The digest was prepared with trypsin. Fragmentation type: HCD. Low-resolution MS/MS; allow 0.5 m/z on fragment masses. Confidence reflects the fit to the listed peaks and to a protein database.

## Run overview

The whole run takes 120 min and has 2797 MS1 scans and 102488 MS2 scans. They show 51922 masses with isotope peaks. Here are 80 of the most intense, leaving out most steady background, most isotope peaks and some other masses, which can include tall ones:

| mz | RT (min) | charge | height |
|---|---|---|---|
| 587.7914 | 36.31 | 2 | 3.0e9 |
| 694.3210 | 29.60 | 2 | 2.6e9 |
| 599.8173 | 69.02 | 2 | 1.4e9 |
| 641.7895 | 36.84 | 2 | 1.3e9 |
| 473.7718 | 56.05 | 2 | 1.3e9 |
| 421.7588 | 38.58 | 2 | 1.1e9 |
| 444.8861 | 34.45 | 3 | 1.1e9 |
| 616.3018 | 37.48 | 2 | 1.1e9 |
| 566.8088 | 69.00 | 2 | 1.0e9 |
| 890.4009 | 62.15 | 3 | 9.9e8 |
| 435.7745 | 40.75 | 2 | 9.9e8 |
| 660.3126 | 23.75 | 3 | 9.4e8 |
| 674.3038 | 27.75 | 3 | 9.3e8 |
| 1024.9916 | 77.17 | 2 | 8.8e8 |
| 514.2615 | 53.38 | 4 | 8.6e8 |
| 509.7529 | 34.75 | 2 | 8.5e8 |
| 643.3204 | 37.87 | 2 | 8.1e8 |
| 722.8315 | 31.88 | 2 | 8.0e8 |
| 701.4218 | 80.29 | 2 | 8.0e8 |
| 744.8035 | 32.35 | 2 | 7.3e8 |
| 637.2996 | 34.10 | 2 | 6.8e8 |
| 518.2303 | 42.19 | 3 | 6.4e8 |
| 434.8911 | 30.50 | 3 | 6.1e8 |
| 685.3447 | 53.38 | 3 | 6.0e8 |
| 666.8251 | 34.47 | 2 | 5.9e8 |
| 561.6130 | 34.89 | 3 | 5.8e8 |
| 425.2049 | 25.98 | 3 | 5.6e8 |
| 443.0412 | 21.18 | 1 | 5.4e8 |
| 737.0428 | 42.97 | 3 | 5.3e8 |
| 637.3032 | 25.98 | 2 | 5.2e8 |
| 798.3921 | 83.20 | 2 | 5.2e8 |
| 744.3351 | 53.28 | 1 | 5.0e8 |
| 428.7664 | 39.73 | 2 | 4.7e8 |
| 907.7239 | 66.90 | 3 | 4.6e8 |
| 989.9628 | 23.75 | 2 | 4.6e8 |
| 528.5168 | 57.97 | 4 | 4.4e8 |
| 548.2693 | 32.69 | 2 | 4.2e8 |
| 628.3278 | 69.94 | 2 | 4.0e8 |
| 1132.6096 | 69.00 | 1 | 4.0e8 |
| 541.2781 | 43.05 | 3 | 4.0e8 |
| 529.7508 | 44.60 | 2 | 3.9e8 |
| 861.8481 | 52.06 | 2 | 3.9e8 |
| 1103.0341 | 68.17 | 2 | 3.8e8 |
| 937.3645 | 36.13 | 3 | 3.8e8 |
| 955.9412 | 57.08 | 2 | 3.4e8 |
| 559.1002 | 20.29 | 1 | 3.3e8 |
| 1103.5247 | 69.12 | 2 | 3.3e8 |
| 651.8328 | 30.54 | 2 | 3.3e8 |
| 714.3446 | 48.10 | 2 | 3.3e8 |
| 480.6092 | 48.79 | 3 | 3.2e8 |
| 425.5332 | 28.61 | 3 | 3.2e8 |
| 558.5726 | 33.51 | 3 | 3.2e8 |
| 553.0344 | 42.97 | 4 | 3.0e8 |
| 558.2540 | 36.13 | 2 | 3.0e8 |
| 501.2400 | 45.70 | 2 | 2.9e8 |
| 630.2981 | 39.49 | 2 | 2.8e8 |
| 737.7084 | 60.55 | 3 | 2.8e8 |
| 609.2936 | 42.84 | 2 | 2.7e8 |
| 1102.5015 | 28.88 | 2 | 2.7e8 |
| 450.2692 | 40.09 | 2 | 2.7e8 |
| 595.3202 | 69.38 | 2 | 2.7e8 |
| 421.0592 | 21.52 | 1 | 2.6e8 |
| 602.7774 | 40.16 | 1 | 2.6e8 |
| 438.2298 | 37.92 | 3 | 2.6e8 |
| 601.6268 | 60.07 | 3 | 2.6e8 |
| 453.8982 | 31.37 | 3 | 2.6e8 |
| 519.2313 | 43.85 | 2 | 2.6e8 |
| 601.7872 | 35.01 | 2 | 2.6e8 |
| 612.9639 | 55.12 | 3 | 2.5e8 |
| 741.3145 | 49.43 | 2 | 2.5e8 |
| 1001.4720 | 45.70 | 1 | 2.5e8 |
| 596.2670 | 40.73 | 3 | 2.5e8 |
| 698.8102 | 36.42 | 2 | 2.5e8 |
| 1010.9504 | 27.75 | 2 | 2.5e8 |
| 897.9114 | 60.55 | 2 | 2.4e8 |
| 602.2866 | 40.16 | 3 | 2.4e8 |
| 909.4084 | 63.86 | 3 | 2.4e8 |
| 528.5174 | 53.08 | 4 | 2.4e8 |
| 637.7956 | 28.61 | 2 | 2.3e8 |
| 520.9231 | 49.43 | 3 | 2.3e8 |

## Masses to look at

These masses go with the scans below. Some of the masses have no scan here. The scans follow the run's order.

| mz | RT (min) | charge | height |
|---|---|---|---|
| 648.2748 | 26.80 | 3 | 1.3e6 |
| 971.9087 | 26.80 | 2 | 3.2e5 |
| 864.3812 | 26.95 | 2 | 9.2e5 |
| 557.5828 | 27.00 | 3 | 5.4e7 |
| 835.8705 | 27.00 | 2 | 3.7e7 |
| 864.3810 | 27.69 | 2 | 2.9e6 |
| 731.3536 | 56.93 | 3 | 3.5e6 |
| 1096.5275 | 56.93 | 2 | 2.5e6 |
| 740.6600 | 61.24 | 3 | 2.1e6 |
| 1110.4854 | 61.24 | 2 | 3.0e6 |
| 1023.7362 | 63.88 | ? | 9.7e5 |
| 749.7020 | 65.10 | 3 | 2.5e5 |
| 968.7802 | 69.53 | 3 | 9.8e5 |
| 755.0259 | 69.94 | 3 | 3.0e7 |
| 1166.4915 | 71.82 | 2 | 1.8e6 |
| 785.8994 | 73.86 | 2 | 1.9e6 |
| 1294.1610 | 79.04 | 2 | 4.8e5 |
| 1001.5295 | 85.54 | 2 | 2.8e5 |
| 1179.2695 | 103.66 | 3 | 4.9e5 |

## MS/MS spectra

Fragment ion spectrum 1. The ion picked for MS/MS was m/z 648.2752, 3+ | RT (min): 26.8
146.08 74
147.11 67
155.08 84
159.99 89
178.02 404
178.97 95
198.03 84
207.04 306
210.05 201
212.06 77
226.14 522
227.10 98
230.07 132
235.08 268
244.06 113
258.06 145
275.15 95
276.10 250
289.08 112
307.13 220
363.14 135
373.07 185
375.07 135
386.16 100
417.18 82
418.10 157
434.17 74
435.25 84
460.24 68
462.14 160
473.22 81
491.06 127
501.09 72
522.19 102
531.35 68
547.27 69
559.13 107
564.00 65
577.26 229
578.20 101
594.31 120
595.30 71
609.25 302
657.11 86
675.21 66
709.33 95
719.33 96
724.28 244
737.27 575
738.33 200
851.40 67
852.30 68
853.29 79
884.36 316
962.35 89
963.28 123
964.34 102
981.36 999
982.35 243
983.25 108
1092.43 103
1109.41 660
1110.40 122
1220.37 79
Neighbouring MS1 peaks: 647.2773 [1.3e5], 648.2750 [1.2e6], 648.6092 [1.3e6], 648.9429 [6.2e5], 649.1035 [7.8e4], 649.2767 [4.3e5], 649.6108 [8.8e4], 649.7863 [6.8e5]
Suggested sequence: KYAVDC(+57.02)PQPC(+57.02)DSSQC(+57.02)K, 99%
Labelled peaks: 275.15 (b(2)-NH3); 289.08 (y(2)-H2O or b(5)²⁺); 307.13 (y(2)); 363.14 (b(3)); 417.18 (y(3)-H2O); 418.10 (y(3)-NH3 or b(7)²⁺); 435.25 (y(3)); 462.14 (b(4)); 491.06 (y(8)²⁺); 522.19 (y(4)); 577.26 (b(5)); 578.20 (b(5) 13C); 609.25 (y(5)); 709.33 (a(6)); 719.33 (b(6)-H2O); 724.28 (y(6)); 737.27 (b(6)); 738.33 (b(6) 13C); 884.36 (y(7)); 962.35 (b(8)); 981.36 (y(8)); 982.35 (y(8) 13C); 1092.43 (y(9)-NH3); 1109.41 (y(9)); 1110.40 (y(9) 13C)

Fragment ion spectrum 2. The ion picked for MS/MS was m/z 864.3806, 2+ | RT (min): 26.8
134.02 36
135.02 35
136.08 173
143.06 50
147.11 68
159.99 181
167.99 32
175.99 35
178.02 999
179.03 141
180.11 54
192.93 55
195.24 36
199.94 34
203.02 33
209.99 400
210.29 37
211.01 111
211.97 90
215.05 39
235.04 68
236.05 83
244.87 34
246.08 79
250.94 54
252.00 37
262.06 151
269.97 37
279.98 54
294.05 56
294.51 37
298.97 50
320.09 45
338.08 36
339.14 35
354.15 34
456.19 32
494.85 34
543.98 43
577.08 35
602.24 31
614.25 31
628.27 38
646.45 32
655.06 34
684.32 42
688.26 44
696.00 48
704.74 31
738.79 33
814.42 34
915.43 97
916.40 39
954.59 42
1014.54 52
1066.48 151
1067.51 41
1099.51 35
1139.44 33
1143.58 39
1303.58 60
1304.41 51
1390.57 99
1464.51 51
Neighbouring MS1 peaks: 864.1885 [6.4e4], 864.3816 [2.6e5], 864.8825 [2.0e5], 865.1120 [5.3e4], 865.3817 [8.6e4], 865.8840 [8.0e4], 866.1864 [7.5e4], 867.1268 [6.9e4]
Suggested sequence: SSYSC(+57.02)EVTH(+57.02)EGSTVK, 35%; or SSYSC(+57.02)EVTHE(+57.02)GSTVK, 5%; or another sequence or form, 60%
The site of the modification is ambiguous.
Labelled peaks, taking the likeliest candidate: 136.08 (imm(Y)); 246.08 (y(2)); 320.09 (b(3)-H2O); 338.08 (b(3)); 602.24 (y(6)-H2O); 696.00 (y(12)²⁺); 814.42 (y(7)); 915.43 (y(8)); 916.40 (y(8) 13C); 1014.54 (y(9)); 1143.58 (y(10)); 1303.58 (y(11)); 1304.41 (y(11) 13C); 1390.57 (y(12)); 1464.51 (b(13)-H2O)

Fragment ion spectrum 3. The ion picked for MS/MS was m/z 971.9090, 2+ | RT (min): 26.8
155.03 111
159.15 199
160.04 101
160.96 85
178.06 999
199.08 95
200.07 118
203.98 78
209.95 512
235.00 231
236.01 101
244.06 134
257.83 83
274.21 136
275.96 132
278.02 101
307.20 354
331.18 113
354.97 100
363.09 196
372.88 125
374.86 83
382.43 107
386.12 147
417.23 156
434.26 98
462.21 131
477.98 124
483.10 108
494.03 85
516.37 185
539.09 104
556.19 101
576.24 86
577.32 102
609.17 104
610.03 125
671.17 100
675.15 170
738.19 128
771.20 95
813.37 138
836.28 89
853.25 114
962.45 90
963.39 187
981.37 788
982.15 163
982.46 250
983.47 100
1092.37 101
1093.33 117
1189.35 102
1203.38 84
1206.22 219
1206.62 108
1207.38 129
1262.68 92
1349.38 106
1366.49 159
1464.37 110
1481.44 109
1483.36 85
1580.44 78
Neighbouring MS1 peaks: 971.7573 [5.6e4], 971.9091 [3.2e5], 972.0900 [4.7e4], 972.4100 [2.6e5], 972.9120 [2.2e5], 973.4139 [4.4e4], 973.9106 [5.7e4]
Same neutral mass as scan 1, at another charge and at about the same time. The peaks in common include scan 1's b(3), b(4), b(5), b(8), y(2), y(5) and y(8).
Suggested sequence: KYAVDC(+57.02)PQPC(+57.02)DSSQC(+57.02)K, 99%
Labelled peaks: 274.21 (b(2)-H2O); 307.20 (y(2)); 363.09 (b(3)); 417.23 (y(3)-H2O); 434.26 (a(4)); 462.21 (b(4)); 577.32 (b(5)); 609.17 (y(5)); 962.45 (b(8)); 981.37 (y(8)); 1092.37 (y(9)-NH3); 1189.35 (y(10)-NH3); 1206.22 (y(10)); 1349.38 (y(11)-NH3); 1366.49 (y(11)); 1481.44 (y(12)); 1580.44 (y(13))

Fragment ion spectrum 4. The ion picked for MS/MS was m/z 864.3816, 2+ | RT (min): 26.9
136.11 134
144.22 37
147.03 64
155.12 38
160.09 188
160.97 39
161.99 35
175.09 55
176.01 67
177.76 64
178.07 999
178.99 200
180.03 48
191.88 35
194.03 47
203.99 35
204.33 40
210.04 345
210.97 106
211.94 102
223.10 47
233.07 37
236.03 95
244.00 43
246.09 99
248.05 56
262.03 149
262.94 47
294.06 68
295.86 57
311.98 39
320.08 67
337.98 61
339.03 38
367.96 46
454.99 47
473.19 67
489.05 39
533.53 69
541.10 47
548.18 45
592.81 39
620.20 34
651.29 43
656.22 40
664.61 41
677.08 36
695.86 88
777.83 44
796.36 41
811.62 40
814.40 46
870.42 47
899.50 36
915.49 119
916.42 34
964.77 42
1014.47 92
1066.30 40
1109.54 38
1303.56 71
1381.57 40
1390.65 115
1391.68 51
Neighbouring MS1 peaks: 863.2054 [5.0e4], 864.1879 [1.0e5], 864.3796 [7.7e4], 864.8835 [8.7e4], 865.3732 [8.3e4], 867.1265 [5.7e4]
Suggested sequence: SSYSC(+57.02)EVTH(+57.02)EGSTVK, 55%; or SSYSC(+57.02)EVTHE(+57.02)GSTVK, 15%; or another sequence or form, 30%
The site of the modification is ambiguous.
Labelled peaks, taking the likeliest candidate: 136.11 (imm(Y)); 175.09 (b(2)); 246.09 (y(2)); 320.08 (b(3)-H2O); 337.98 (b(3)); 473.19 (y(5)-H2O); 620.20 (y(6)); 695.86 (y(12)²⁺); 796.36 (y(7)-H2O); 814.40 (y(7)); 915.49 (y(8)); 916.42 (y(8) 13C); 1014.47 (y(9)); 1303.56 (y(11)); 1381.57 (b(12)); 1390.65 (y(12)); 1391.68 (y(12) 13C)

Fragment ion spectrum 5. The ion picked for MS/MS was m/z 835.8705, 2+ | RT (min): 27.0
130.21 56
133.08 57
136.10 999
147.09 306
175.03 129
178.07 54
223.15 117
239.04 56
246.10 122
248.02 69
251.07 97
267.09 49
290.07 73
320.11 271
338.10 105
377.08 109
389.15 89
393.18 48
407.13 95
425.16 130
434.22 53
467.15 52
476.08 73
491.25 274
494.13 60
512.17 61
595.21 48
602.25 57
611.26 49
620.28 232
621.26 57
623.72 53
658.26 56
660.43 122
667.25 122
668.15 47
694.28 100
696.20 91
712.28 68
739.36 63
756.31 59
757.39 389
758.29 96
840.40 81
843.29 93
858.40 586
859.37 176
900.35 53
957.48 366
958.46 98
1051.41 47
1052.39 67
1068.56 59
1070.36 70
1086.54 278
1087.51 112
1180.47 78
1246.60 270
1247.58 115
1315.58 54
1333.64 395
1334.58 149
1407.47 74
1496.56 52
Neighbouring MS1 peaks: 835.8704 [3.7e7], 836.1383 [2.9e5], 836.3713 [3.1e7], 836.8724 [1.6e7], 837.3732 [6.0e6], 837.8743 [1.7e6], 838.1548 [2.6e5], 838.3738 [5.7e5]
Suggested sequence: SSYSC(+57.02)EVTHEGSTVK, 99%
Labelled peaks: 130.21 (y(1)-NH3); 136.10 (imm(Y)); 147.09 (y(1) or a(2)); 175.03 (b(2)); 246.10 (y(2)); 320.11 (b(3)-H2O); 338.10 (b(3)); 407.13 (b(4)-H2O); 425.16 (b(4)); 434.22 (y(4)); 491.25 (y(5)); 602.25 (y(6)-H2O); 620.28 (y(6)); 621.26 (y(6) 13C); 623.72 (y(11)²⁺); 658.26 (y(12)-H2O²⁺); 667.25 (y(12)²⁺); 696.20 (b(6)-H2O); 739.36 (y(7)-H2O); 757.39 (y(7)); 758.29 (y(7) 13C); 840.40 (y(8)-H2O); 858.40 (y(8)); 859.37 (y(8) 13C); 957.48 (y(9)); 958.46 (y(9) 13C); 1051.41 (b(9)); 1068.56 (y(10)-H2O); 1086.54 (y(10)); 1087.51 (y(10) 13C); 1180.47 (b(10)); 1246.60 (y(11)); 1247.58 (y(11) 13C); 1315.58 (y(12)-H2O); 1333.64 (y(12)); 1334.58 (y(12) 13C); 1407.47 (b(13)-H2O)

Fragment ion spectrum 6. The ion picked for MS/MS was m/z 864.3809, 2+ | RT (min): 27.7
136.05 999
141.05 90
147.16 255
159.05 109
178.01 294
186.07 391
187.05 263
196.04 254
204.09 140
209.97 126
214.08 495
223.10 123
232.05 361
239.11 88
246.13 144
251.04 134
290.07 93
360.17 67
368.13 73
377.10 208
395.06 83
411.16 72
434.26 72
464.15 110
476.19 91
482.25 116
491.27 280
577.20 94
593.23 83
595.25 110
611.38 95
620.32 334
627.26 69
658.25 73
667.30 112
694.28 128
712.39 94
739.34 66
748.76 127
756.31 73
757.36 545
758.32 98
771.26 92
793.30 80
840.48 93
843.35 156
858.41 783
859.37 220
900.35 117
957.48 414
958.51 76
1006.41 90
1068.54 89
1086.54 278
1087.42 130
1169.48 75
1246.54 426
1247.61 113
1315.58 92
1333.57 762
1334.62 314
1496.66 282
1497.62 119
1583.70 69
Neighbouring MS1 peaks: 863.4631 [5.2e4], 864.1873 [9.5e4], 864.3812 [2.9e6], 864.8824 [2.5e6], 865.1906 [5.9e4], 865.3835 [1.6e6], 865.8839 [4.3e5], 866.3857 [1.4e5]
Against scan 5, this peptide measures about 57.02 Da heavier. Shared peaks include scan 5's y(6), y(7), y(8), y(9), y(10), y(11), y(12) and y(12)²⁺. Moved by the same mass: that scan's b(2) to 232.05, b(3) to 395.06, b(4) to 482.25.
Suggested sequence: (+57.02)-SSYSC(+57.02)EVTHEGSTVK, 90%
Labelled peaks: 136.05 (imm(Y)); 147.16 (y(1)); 204.09 (a(2)); 214.08 (b(2)-H2O); 232.05 (b(2)); 246.13 (y(2)); 377.10 (b(3)-H2O); 395.06 (b(3)); 434.26 (y(4)); 464.15 (b(4)-H2O); 482.25 (b(4)); 491.27 (y(5)); 620.32 (y(6)); 658.25 (y(12)-H2O²⁺); 667.30 (y(12)²⁺); 739.34 (y(7)-H2O); 748.76 (y(13)²⁺); 757.36 (y(7)); 758.32 (y(7) 13C); 771.26 (b(6)); 840.48 (y(8)-H2O); 858.41 (y(8)); 859.37 (y(8) 13C); 957.48 (y(9)); 958.51 (y(9) 13C); 1068.54 (y(10)-H2O); 1086.54 (y(10)); 1087.42 (y(10) 13C); 1246.54 (y(11)); 1247.61 (y(11) 13C); 1315.58 (y(12)-H2O); 1333.57 (y(12)); 1334.62 (y(12) 13C); 1496.66 (y(13)); 1497.62 (y(13) 13C); 1583.70 (y(14))

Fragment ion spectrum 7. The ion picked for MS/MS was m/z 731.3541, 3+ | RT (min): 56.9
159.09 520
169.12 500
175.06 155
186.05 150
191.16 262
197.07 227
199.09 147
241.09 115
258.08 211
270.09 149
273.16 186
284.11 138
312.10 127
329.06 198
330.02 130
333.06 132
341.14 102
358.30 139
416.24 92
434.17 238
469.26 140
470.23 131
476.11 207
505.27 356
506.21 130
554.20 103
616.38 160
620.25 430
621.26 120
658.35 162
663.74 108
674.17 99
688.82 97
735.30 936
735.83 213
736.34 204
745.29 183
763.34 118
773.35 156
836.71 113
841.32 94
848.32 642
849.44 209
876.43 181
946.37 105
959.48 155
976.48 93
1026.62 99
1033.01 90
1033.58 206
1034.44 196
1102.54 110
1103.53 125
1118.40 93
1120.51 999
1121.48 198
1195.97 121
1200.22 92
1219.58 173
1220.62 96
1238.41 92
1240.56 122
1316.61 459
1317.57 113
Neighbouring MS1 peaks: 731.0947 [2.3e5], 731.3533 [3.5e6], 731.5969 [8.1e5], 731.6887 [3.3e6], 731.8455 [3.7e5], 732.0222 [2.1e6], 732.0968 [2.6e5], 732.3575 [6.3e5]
Suggested sequence: AFQEASELPVSGQLDDATSAR, 99%
Labelled peaks: 175.06 (y(1)); 191.16 (a(2)); 329.06 (b(3)-H2O); 333.06 (y(3)); 416.24 (y(4)-H2O); 434.17 (y(4)); 476.11 (b(4)); 505.27 (y(5)); 506.21 (y(5) 13C); 620.25 (y(6)); 621.26 (y(6) 13C); 735.30 (y(7)); 745.29 (b(7)-H2O); 763.34 (b(7)); 848.32 (y(8)); 849.44 (y(8) 13C); 876.43 (b(8)); 976.48 (y(9)); 1033.58 (y(10)); 1120.51 (y(11)); 1121.48 (y(11) 13C); 1219.58 (y(12)); 1220.62 (y(12) 13C); 1316.61 (y(13)); 1317.57 (y(13) 13C)

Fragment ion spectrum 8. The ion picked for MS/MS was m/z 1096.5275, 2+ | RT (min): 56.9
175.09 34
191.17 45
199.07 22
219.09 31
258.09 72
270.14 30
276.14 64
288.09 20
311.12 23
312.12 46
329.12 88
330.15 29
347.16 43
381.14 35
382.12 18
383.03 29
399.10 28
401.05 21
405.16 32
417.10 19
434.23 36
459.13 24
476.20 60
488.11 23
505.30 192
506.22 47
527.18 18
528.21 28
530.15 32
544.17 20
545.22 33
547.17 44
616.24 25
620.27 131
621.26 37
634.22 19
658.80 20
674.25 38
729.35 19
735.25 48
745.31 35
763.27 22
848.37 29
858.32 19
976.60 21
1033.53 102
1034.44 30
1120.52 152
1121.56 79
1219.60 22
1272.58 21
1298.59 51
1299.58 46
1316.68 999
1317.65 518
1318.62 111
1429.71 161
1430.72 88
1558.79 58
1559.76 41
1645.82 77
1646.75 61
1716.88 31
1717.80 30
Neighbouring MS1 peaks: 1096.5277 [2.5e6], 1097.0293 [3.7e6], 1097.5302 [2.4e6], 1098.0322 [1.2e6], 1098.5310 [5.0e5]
Same neutral mass as scan 7, at another charge and at about the same time. The peaks in common include scan 7's y(4), y(5), y(6), y(9), y(10), y(11), y(12) and y(13).
Suggested sequence: AFQEASELPVSGQLDDATSAR, 99%
Labelled peaks: 175.09 (y(1)); 191.17 (a(2)); 219.09 (b(2)); 329.12 (b(3)-H2O); 347.16 (b(3)); 434.23 (y(4)); 459.13 (b(4)-NH3); 476.20 (b(4)); 505.30 (y(5)); 506.22 (y(5) 13C); 530.15 (b(5)-NH3); 547.17 (b(5)); 616.24 (b(6)-H2O); 620.27 (y(6)); 621.26 (y(6) 13C); 634.22 (b(6)); 745.31 (b(7)-H2O); 763.27 (b(7)); 858.32 (b(8)-H2O); 976.60 (y(9)); 1033.53 (y(10)); 1034.44 (y(10) 13C); 1120.52 (y(11)); 1121.56 (y(11) 13C); 1219.60 (y(12)); 1298.59 (y(13)-H2O); 1316.68 (y(13)); 1317.65 (y(13) 13C); 1429.71 (y(14)); 1430.72 (y(14) 13C); 1558.79 (y(15)); 1559.76 (y(15) 13C); 1645.82 (y(16)); 1646.75 (y(16) 13C); 1716.88 (y(17)); 1717.80 (y(17) 13C)

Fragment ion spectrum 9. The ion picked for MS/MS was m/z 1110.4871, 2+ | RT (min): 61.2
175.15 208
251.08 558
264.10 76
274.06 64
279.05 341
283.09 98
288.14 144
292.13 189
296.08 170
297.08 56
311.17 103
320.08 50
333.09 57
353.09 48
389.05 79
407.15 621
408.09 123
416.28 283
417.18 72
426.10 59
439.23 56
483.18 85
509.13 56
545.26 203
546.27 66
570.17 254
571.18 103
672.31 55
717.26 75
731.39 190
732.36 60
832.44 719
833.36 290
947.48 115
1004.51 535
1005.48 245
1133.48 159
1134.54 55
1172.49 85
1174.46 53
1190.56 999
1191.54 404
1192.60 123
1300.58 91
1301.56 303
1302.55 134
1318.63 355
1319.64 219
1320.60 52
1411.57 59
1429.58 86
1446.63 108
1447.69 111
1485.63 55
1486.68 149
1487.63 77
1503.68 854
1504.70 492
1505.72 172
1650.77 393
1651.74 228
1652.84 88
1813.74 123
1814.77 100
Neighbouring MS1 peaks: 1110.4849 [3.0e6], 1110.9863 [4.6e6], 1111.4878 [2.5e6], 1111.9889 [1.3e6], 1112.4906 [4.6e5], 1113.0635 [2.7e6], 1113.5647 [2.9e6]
Suggested sequence: DYQYFGQQGEGDTWEQLR, 99%
Labelled peaks: 175.15 (y(1)); 251.08 (a(2)); 279.05 (b(2)); 288.14 (y(2)); 389.05 (b(3)-H2O); 407.15 (b(3)); 408.09 (b(3) 13C); 416.28 (y(3)); 417.18 (y(3) 13C); 545.26 (y(4)); 546.27 (y(4) 13C); 570.17 (b(4)); 571.18 (b(4) 13C); 717.26 (b(5)); 731.39 (y(5)); 732.36 (y(5) 13C); 832.44 (y(6)); 833.36 (y(6) 13C); 947.48 (y(7)); 1004.51 (y(8)); 1005.48 (y(8) 13C); 1133.48 (y(9)); 1134.54 (y(9) 13C); 1172.49 (y(10)-H2O); 1190.56 (y(10)); 1191.54 (y(10) 13C); 1300.58 (y(11)-H2O); 1301.56 (y(11)-NH3); 1302.55 (y(11)-NH3 13C); 1318.63 (y(11)); 1319.64 (y(11) 13C); 1429.58 (y(12)-NH3); 1446.63 (y(12)); 1447.69 (y(12) 13C); 1485.63 (y(13)-H2O); 1486.68 (y(13)-NH3); 1487.63 (y(13)-NH3 13C); 1503.68 (y(13)); 1504.70 (y(13) 13C); 1650.77 (y(14)); 1651.74 (y(14) 13C); 1813.74 (y(15)); 1814.77 (y(15) 13C)

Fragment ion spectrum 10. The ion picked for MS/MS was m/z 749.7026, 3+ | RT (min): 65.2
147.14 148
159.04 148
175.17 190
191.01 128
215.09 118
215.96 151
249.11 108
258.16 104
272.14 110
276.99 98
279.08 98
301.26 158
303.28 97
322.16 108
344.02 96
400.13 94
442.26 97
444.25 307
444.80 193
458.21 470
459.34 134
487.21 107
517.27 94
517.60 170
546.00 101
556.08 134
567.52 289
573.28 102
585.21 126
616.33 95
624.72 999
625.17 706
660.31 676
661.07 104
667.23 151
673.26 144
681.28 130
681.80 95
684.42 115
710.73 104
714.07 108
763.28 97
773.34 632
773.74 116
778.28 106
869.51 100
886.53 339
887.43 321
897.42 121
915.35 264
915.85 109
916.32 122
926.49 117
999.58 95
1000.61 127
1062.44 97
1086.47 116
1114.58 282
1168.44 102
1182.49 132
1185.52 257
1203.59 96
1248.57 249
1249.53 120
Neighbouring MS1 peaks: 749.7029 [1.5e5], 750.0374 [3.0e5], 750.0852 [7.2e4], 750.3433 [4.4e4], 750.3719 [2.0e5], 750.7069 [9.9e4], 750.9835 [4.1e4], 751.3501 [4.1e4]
Suggested sequence: FETDREHFADLLLSNHFR, 99%
Labelled peaks: 175.17 (y(1)); 249.11 (a(2)); 276.99 (b(2)); 322.16 (y(2)); 458.21 (b(7)²⁺); 567.52 (b(9)²⁺); 573.28 (y(4)); 624.72 (b(10)²⁺); 660.31 (y(5)); 681.28 (b(11)²⁺); 773.34 (y(6)); 778.28 (b(6)); 886.53 (y(7)); 897.42 (b(7)-H2O); 915.35 (b(7)); 999.58 (y(8)); 1062.44 (b(8)); 1114.58 (y(9)); 1185.52 (y(10)); 1248.57 (b(10)); 1249.53 (b(10) 13C)

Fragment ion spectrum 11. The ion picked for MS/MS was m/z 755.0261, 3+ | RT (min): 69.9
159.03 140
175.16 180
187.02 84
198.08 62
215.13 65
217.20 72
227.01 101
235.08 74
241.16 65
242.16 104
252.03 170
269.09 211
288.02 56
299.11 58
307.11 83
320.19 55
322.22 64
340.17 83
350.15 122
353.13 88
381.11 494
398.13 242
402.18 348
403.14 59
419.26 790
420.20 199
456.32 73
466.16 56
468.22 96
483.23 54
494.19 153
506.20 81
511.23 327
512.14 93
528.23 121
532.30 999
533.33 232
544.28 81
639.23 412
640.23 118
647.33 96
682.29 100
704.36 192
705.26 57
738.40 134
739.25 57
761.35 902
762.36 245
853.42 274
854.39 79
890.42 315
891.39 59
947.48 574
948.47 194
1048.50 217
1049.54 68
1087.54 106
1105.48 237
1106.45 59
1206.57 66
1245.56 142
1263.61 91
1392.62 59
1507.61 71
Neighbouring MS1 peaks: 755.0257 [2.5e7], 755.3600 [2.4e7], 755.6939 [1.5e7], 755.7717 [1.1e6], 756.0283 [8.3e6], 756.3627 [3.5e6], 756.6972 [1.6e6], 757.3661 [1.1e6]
Suggested sequence: (+57.02)-NPELQVDFGTGTGEGGDIPFR, 75%; or another sequence or form, 25%
Labelled peaks: 175.16 (y(1)); 241.16 (a(2)); 252.03 (b(2)-NH3); 269.09 (b(2)); 320.19 (b(5)²⁺); 322.22 (y(2)); 353.13 (y(6)²⁺); 381.11 (b(3)-NH3 or y(7)²⁺); 398.13 (b(3)); 402.18 (y(3)-NH3); 403.14 (y(3)-NH3 13C); 419.26 (y(3)); 420.20 (y(3) 13C); 483.23 (a(4)); 494.19 (b(4)-NH3); 511.23 (b(4)); 512.14 (b(4) 13C); 532.30 (y(4)); 533.33 (y(4) 13C); 544.28 (y(11)-H2O²⁺); 639.23 (b(5)); 640.23 (b(5) 13C); 647.33 (y(5)); 704.36 (y(6)); 705.26 (y(6) 13C); 738.40 (b(6)); 739.25 (b(6) 13C); 761.35 (y(7)); 762.36 (y(7) 13C); 853.42 (b(7)); 854.39 (b(7) 13C); 890.42 (y(8)); 891.39 (y(8) 13C); 947.48 (y(9)); 948.47 (y(9) 13C); 1048.50 (y(10)); 1049.54 (y(10) 13C); 1087.54 (y(11)-H2O); 1105.48 (y(11)); 1106.45 (y(11) 13C); 1206.57 (y(12)); 1245.56 (y(13)-H2O); 1263.61 (y(13)); 1392.62 (y(14)-H2O); 1507.61 (y(15)-H2O)

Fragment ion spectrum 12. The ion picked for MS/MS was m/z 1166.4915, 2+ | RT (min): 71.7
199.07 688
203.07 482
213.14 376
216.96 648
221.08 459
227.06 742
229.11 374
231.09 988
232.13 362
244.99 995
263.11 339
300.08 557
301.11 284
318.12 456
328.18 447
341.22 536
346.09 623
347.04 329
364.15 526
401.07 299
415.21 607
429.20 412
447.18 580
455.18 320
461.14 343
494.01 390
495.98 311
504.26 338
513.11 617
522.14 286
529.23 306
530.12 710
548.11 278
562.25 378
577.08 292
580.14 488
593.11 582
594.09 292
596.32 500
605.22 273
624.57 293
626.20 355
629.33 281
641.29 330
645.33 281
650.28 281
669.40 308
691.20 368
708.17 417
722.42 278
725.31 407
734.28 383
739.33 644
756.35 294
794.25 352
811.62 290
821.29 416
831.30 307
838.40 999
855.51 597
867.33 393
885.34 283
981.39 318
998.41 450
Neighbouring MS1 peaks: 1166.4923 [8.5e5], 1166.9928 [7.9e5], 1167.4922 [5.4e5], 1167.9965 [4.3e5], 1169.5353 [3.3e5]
Suggested sequence: LLNNWDVC(+57.02)ADM(+15.99)VGTFTDTED, 99%
Labelled peaks: 199.07 (a(2)); 227.06 (b(2)); 263.11 (y(2)); 341.22 (b(3)); 364.15 (y(3)); 455.18 (b(4)); 580.14 (y(5)); 641.29 (b(5)); 756.35 (b(6)); 855.51 (b(7)); 885.34 (y(8))

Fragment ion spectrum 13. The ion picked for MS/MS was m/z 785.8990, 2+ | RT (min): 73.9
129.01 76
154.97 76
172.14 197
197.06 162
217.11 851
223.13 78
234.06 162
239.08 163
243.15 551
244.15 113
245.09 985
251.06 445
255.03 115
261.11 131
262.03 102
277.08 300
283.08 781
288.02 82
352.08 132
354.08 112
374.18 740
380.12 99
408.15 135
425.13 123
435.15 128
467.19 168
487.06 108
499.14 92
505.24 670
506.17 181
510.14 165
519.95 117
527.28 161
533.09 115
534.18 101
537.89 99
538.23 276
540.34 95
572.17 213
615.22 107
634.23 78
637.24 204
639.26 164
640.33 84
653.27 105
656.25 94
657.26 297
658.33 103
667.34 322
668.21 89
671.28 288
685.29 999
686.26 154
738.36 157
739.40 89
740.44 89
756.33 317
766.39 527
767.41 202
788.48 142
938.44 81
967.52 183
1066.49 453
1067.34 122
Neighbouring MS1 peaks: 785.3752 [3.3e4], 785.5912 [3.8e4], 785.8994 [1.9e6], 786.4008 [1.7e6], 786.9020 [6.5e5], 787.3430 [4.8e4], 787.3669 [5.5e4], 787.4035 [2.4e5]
Suggested sequence: LHTDAFVPGQPFEL, 99%
Labelled peaks: 223.13 (a(2)); 243.15 (y(2)-H2O); 251.06 (b(2)); 261.11 (y(2)); 352.08 (b(3)); 408.15 (y(3)); 467.19 (b(4)); 505.24 (y(4)); 506.17 (y(4) 13C); 510.14 (a(5)); 538.23 (b(5)); 657.26 (a(6)); 667.34 (b(6)-H2O); 668.21 (b(6)-H2O 13C); 685.29 (b(6)); 686.26 (b(6) 13C); 766.39 (b(7)-H2O); 767.41 (b(7)-H2O 13C); 938.44 (b(9)); 1066.49 (b(10)); 1067.34 (b(10) 13C)

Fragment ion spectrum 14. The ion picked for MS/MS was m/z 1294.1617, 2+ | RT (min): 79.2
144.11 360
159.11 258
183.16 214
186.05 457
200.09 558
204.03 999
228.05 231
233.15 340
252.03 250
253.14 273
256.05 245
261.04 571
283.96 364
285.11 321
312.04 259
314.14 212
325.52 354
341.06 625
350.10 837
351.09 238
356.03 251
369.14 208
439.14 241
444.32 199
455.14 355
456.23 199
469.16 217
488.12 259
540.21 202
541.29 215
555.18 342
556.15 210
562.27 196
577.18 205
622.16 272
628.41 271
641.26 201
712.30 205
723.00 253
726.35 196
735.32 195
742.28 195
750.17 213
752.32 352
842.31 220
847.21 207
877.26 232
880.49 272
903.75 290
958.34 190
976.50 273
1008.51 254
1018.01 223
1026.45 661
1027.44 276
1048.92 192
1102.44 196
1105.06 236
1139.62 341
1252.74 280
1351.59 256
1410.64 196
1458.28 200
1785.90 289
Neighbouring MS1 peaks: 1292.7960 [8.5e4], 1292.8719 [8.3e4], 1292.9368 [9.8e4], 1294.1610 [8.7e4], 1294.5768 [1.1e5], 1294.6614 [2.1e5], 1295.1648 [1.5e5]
Suggested sequence: NIILEEGKEILVGDVGQTVDDPYA, 90%
Labelled peaks: 200.09 (a(2)); 228.05 (b(2)); 253.14 (y(2)); 341.06 (b(3)); 350.10 (y(3)); 351.09 (y(3) 13C); 562.27 (y(5)-H2O); 712.30 (b(6)); 752.32 (b(7)-NH3); 880.49 (b(8)-NH3); 1008.51 (b(9)-H2O); 1026.45 (b(9)); 1027.44 (b(9) 13C); 1139.62 (b(10)); 1252.74 (b(11)); 1351.59 (b(12))

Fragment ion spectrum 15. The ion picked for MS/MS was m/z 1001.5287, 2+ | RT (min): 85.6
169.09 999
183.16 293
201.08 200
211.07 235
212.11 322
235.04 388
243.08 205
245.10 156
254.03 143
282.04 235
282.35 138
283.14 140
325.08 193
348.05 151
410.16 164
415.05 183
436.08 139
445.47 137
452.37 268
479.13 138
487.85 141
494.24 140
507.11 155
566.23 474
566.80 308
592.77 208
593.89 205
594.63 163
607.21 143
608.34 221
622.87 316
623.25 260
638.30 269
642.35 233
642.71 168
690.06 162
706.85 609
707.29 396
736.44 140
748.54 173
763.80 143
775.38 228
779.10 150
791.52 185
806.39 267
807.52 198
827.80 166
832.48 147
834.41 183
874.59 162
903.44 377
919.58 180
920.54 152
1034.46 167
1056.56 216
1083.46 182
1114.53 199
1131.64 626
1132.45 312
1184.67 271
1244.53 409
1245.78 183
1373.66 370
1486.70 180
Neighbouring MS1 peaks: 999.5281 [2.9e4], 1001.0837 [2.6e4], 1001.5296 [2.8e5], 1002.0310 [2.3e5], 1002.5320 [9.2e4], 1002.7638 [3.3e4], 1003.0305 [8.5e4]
Suggested sequence: APLPNLEALHQVEIELSE, 99%
Labelled peaks: 169.09 (b(2)); 235.04 (y(2)); 282.04 (b(3)); 348.05 (y(3)); 592.77 (b(11)²⁺); 642.35 (b(12)²⁺); 706.85 (b(13)²⁺); 806.39 (b(8)); 919.58 (b(9)); 1056.56 (b(10)); 1083.46 (y(9)); 1184.67 (b(11))

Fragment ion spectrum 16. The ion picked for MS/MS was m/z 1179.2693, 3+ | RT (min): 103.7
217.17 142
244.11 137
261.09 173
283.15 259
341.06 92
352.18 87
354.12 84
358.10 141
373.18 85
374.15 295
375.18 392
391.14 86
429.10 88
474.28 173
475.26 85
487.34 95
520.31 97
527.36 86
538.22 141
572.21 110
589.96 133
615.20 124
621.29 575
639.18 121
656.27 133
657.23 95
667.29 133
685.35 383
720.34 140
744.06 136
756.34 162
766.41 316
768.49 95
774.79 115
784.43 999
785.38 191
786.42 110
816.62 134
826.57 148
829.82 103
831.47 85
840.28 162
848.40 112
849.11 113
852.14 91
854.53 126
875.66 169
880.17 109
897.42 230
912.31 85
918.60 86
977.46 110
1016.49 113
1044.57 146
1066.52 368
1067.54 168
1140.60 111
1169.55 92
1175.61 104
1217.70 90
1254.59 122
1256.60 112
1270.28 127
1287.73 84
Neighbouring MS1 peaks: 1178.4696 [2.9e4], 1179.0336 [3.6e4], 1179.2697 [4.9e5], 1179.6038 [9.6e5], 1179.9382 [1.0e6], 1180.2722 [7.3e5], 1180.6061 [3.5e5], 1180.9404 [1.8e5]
Compared with scan 13, this peptide measures about 1965.00 Da heavier. The peaks in common include that scan's b(3), b(5), b(6) and b(10).
Suggested sequence: LHTDAFVPGQPFELQFLVLENEYQVFVNNK, 99%
Labelled peaks: 244.11 (y(2)-NH3); 261.09 (y(2)); 352.18 (b(3)); 375.18 (y(3)); 474.28 (y(4)); 538.22 (b(5)); 621.29 (y(5)); 667.29 (b(6)-H2O); 685.35 (b(6)); 720.34 (y(6)); 756.34 (a(7)); 766.41 (b(7)-H2O); 784.43 (b(7)); 785.38 (b(7) 13C); 848.40 (y(7)); 1066.52 (b(10)); 1067.54 (b(10) 13C); 1140.60 (y(9)); 1254.59 (y(10))

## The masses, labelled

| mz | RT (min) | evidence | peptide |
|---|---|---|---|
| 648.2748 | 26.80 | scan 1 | KYAVDC(+57.02)PQPC(+57.02)DSSQC(+57.02)K |
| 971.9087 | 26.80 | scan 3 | KYAVDC(+57.02)PQPC(+57.02)DSSQC(+57.02)K |
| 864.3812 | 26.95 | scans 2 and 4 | SSYSC(+57.02)EVTH(+57.02)EGSTVK (uncertain) |
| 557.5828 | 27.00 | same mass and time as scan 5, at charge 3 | SSYSC(+57.02)EVTHEGSTVK |
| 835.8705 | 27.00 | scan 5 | SSYSC(+57.02)EVTHEGSTVK |
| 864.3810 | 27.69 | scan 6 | (+57.02)-SSYSC(+57.02)EVTHEGSTVK |
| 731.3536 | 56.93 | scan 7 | AFQEASELPVSGQLDDATSAR |
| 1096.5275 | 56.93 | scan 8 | AFQEASELPVSGQLDDATSAR |
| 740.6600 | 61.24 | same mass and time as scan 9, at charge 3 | DYQYFGQQGEGDTWEQLR |
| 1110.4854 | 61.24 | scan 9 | DYQYFGQQGEGDTWEQLR |
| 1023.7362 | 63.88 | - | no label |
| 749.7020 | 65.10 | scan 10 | FETDREHFADLLLSNHFR |
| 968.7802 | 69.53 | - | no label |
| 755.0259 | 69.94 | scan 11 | (+57.02)-NPELQVDFGTGTGEGGDIPFR (uncertain) |
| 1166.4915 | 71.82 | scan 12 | LLNNWDVC(+57.02)ADM(+15.99)VGTFTDTED |
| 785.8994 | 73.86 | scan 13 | LHTDAFVPGQPFEL |
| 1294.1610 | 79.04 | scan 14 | NIILEEGKEILVGDVGQTVDDPYA |
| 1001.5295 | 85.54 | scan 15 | APLPNLEALHQVEIELSE |
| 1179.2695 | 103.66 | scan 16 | LHTDAFVPGQPFELQFLVLENEYQVFVNNK |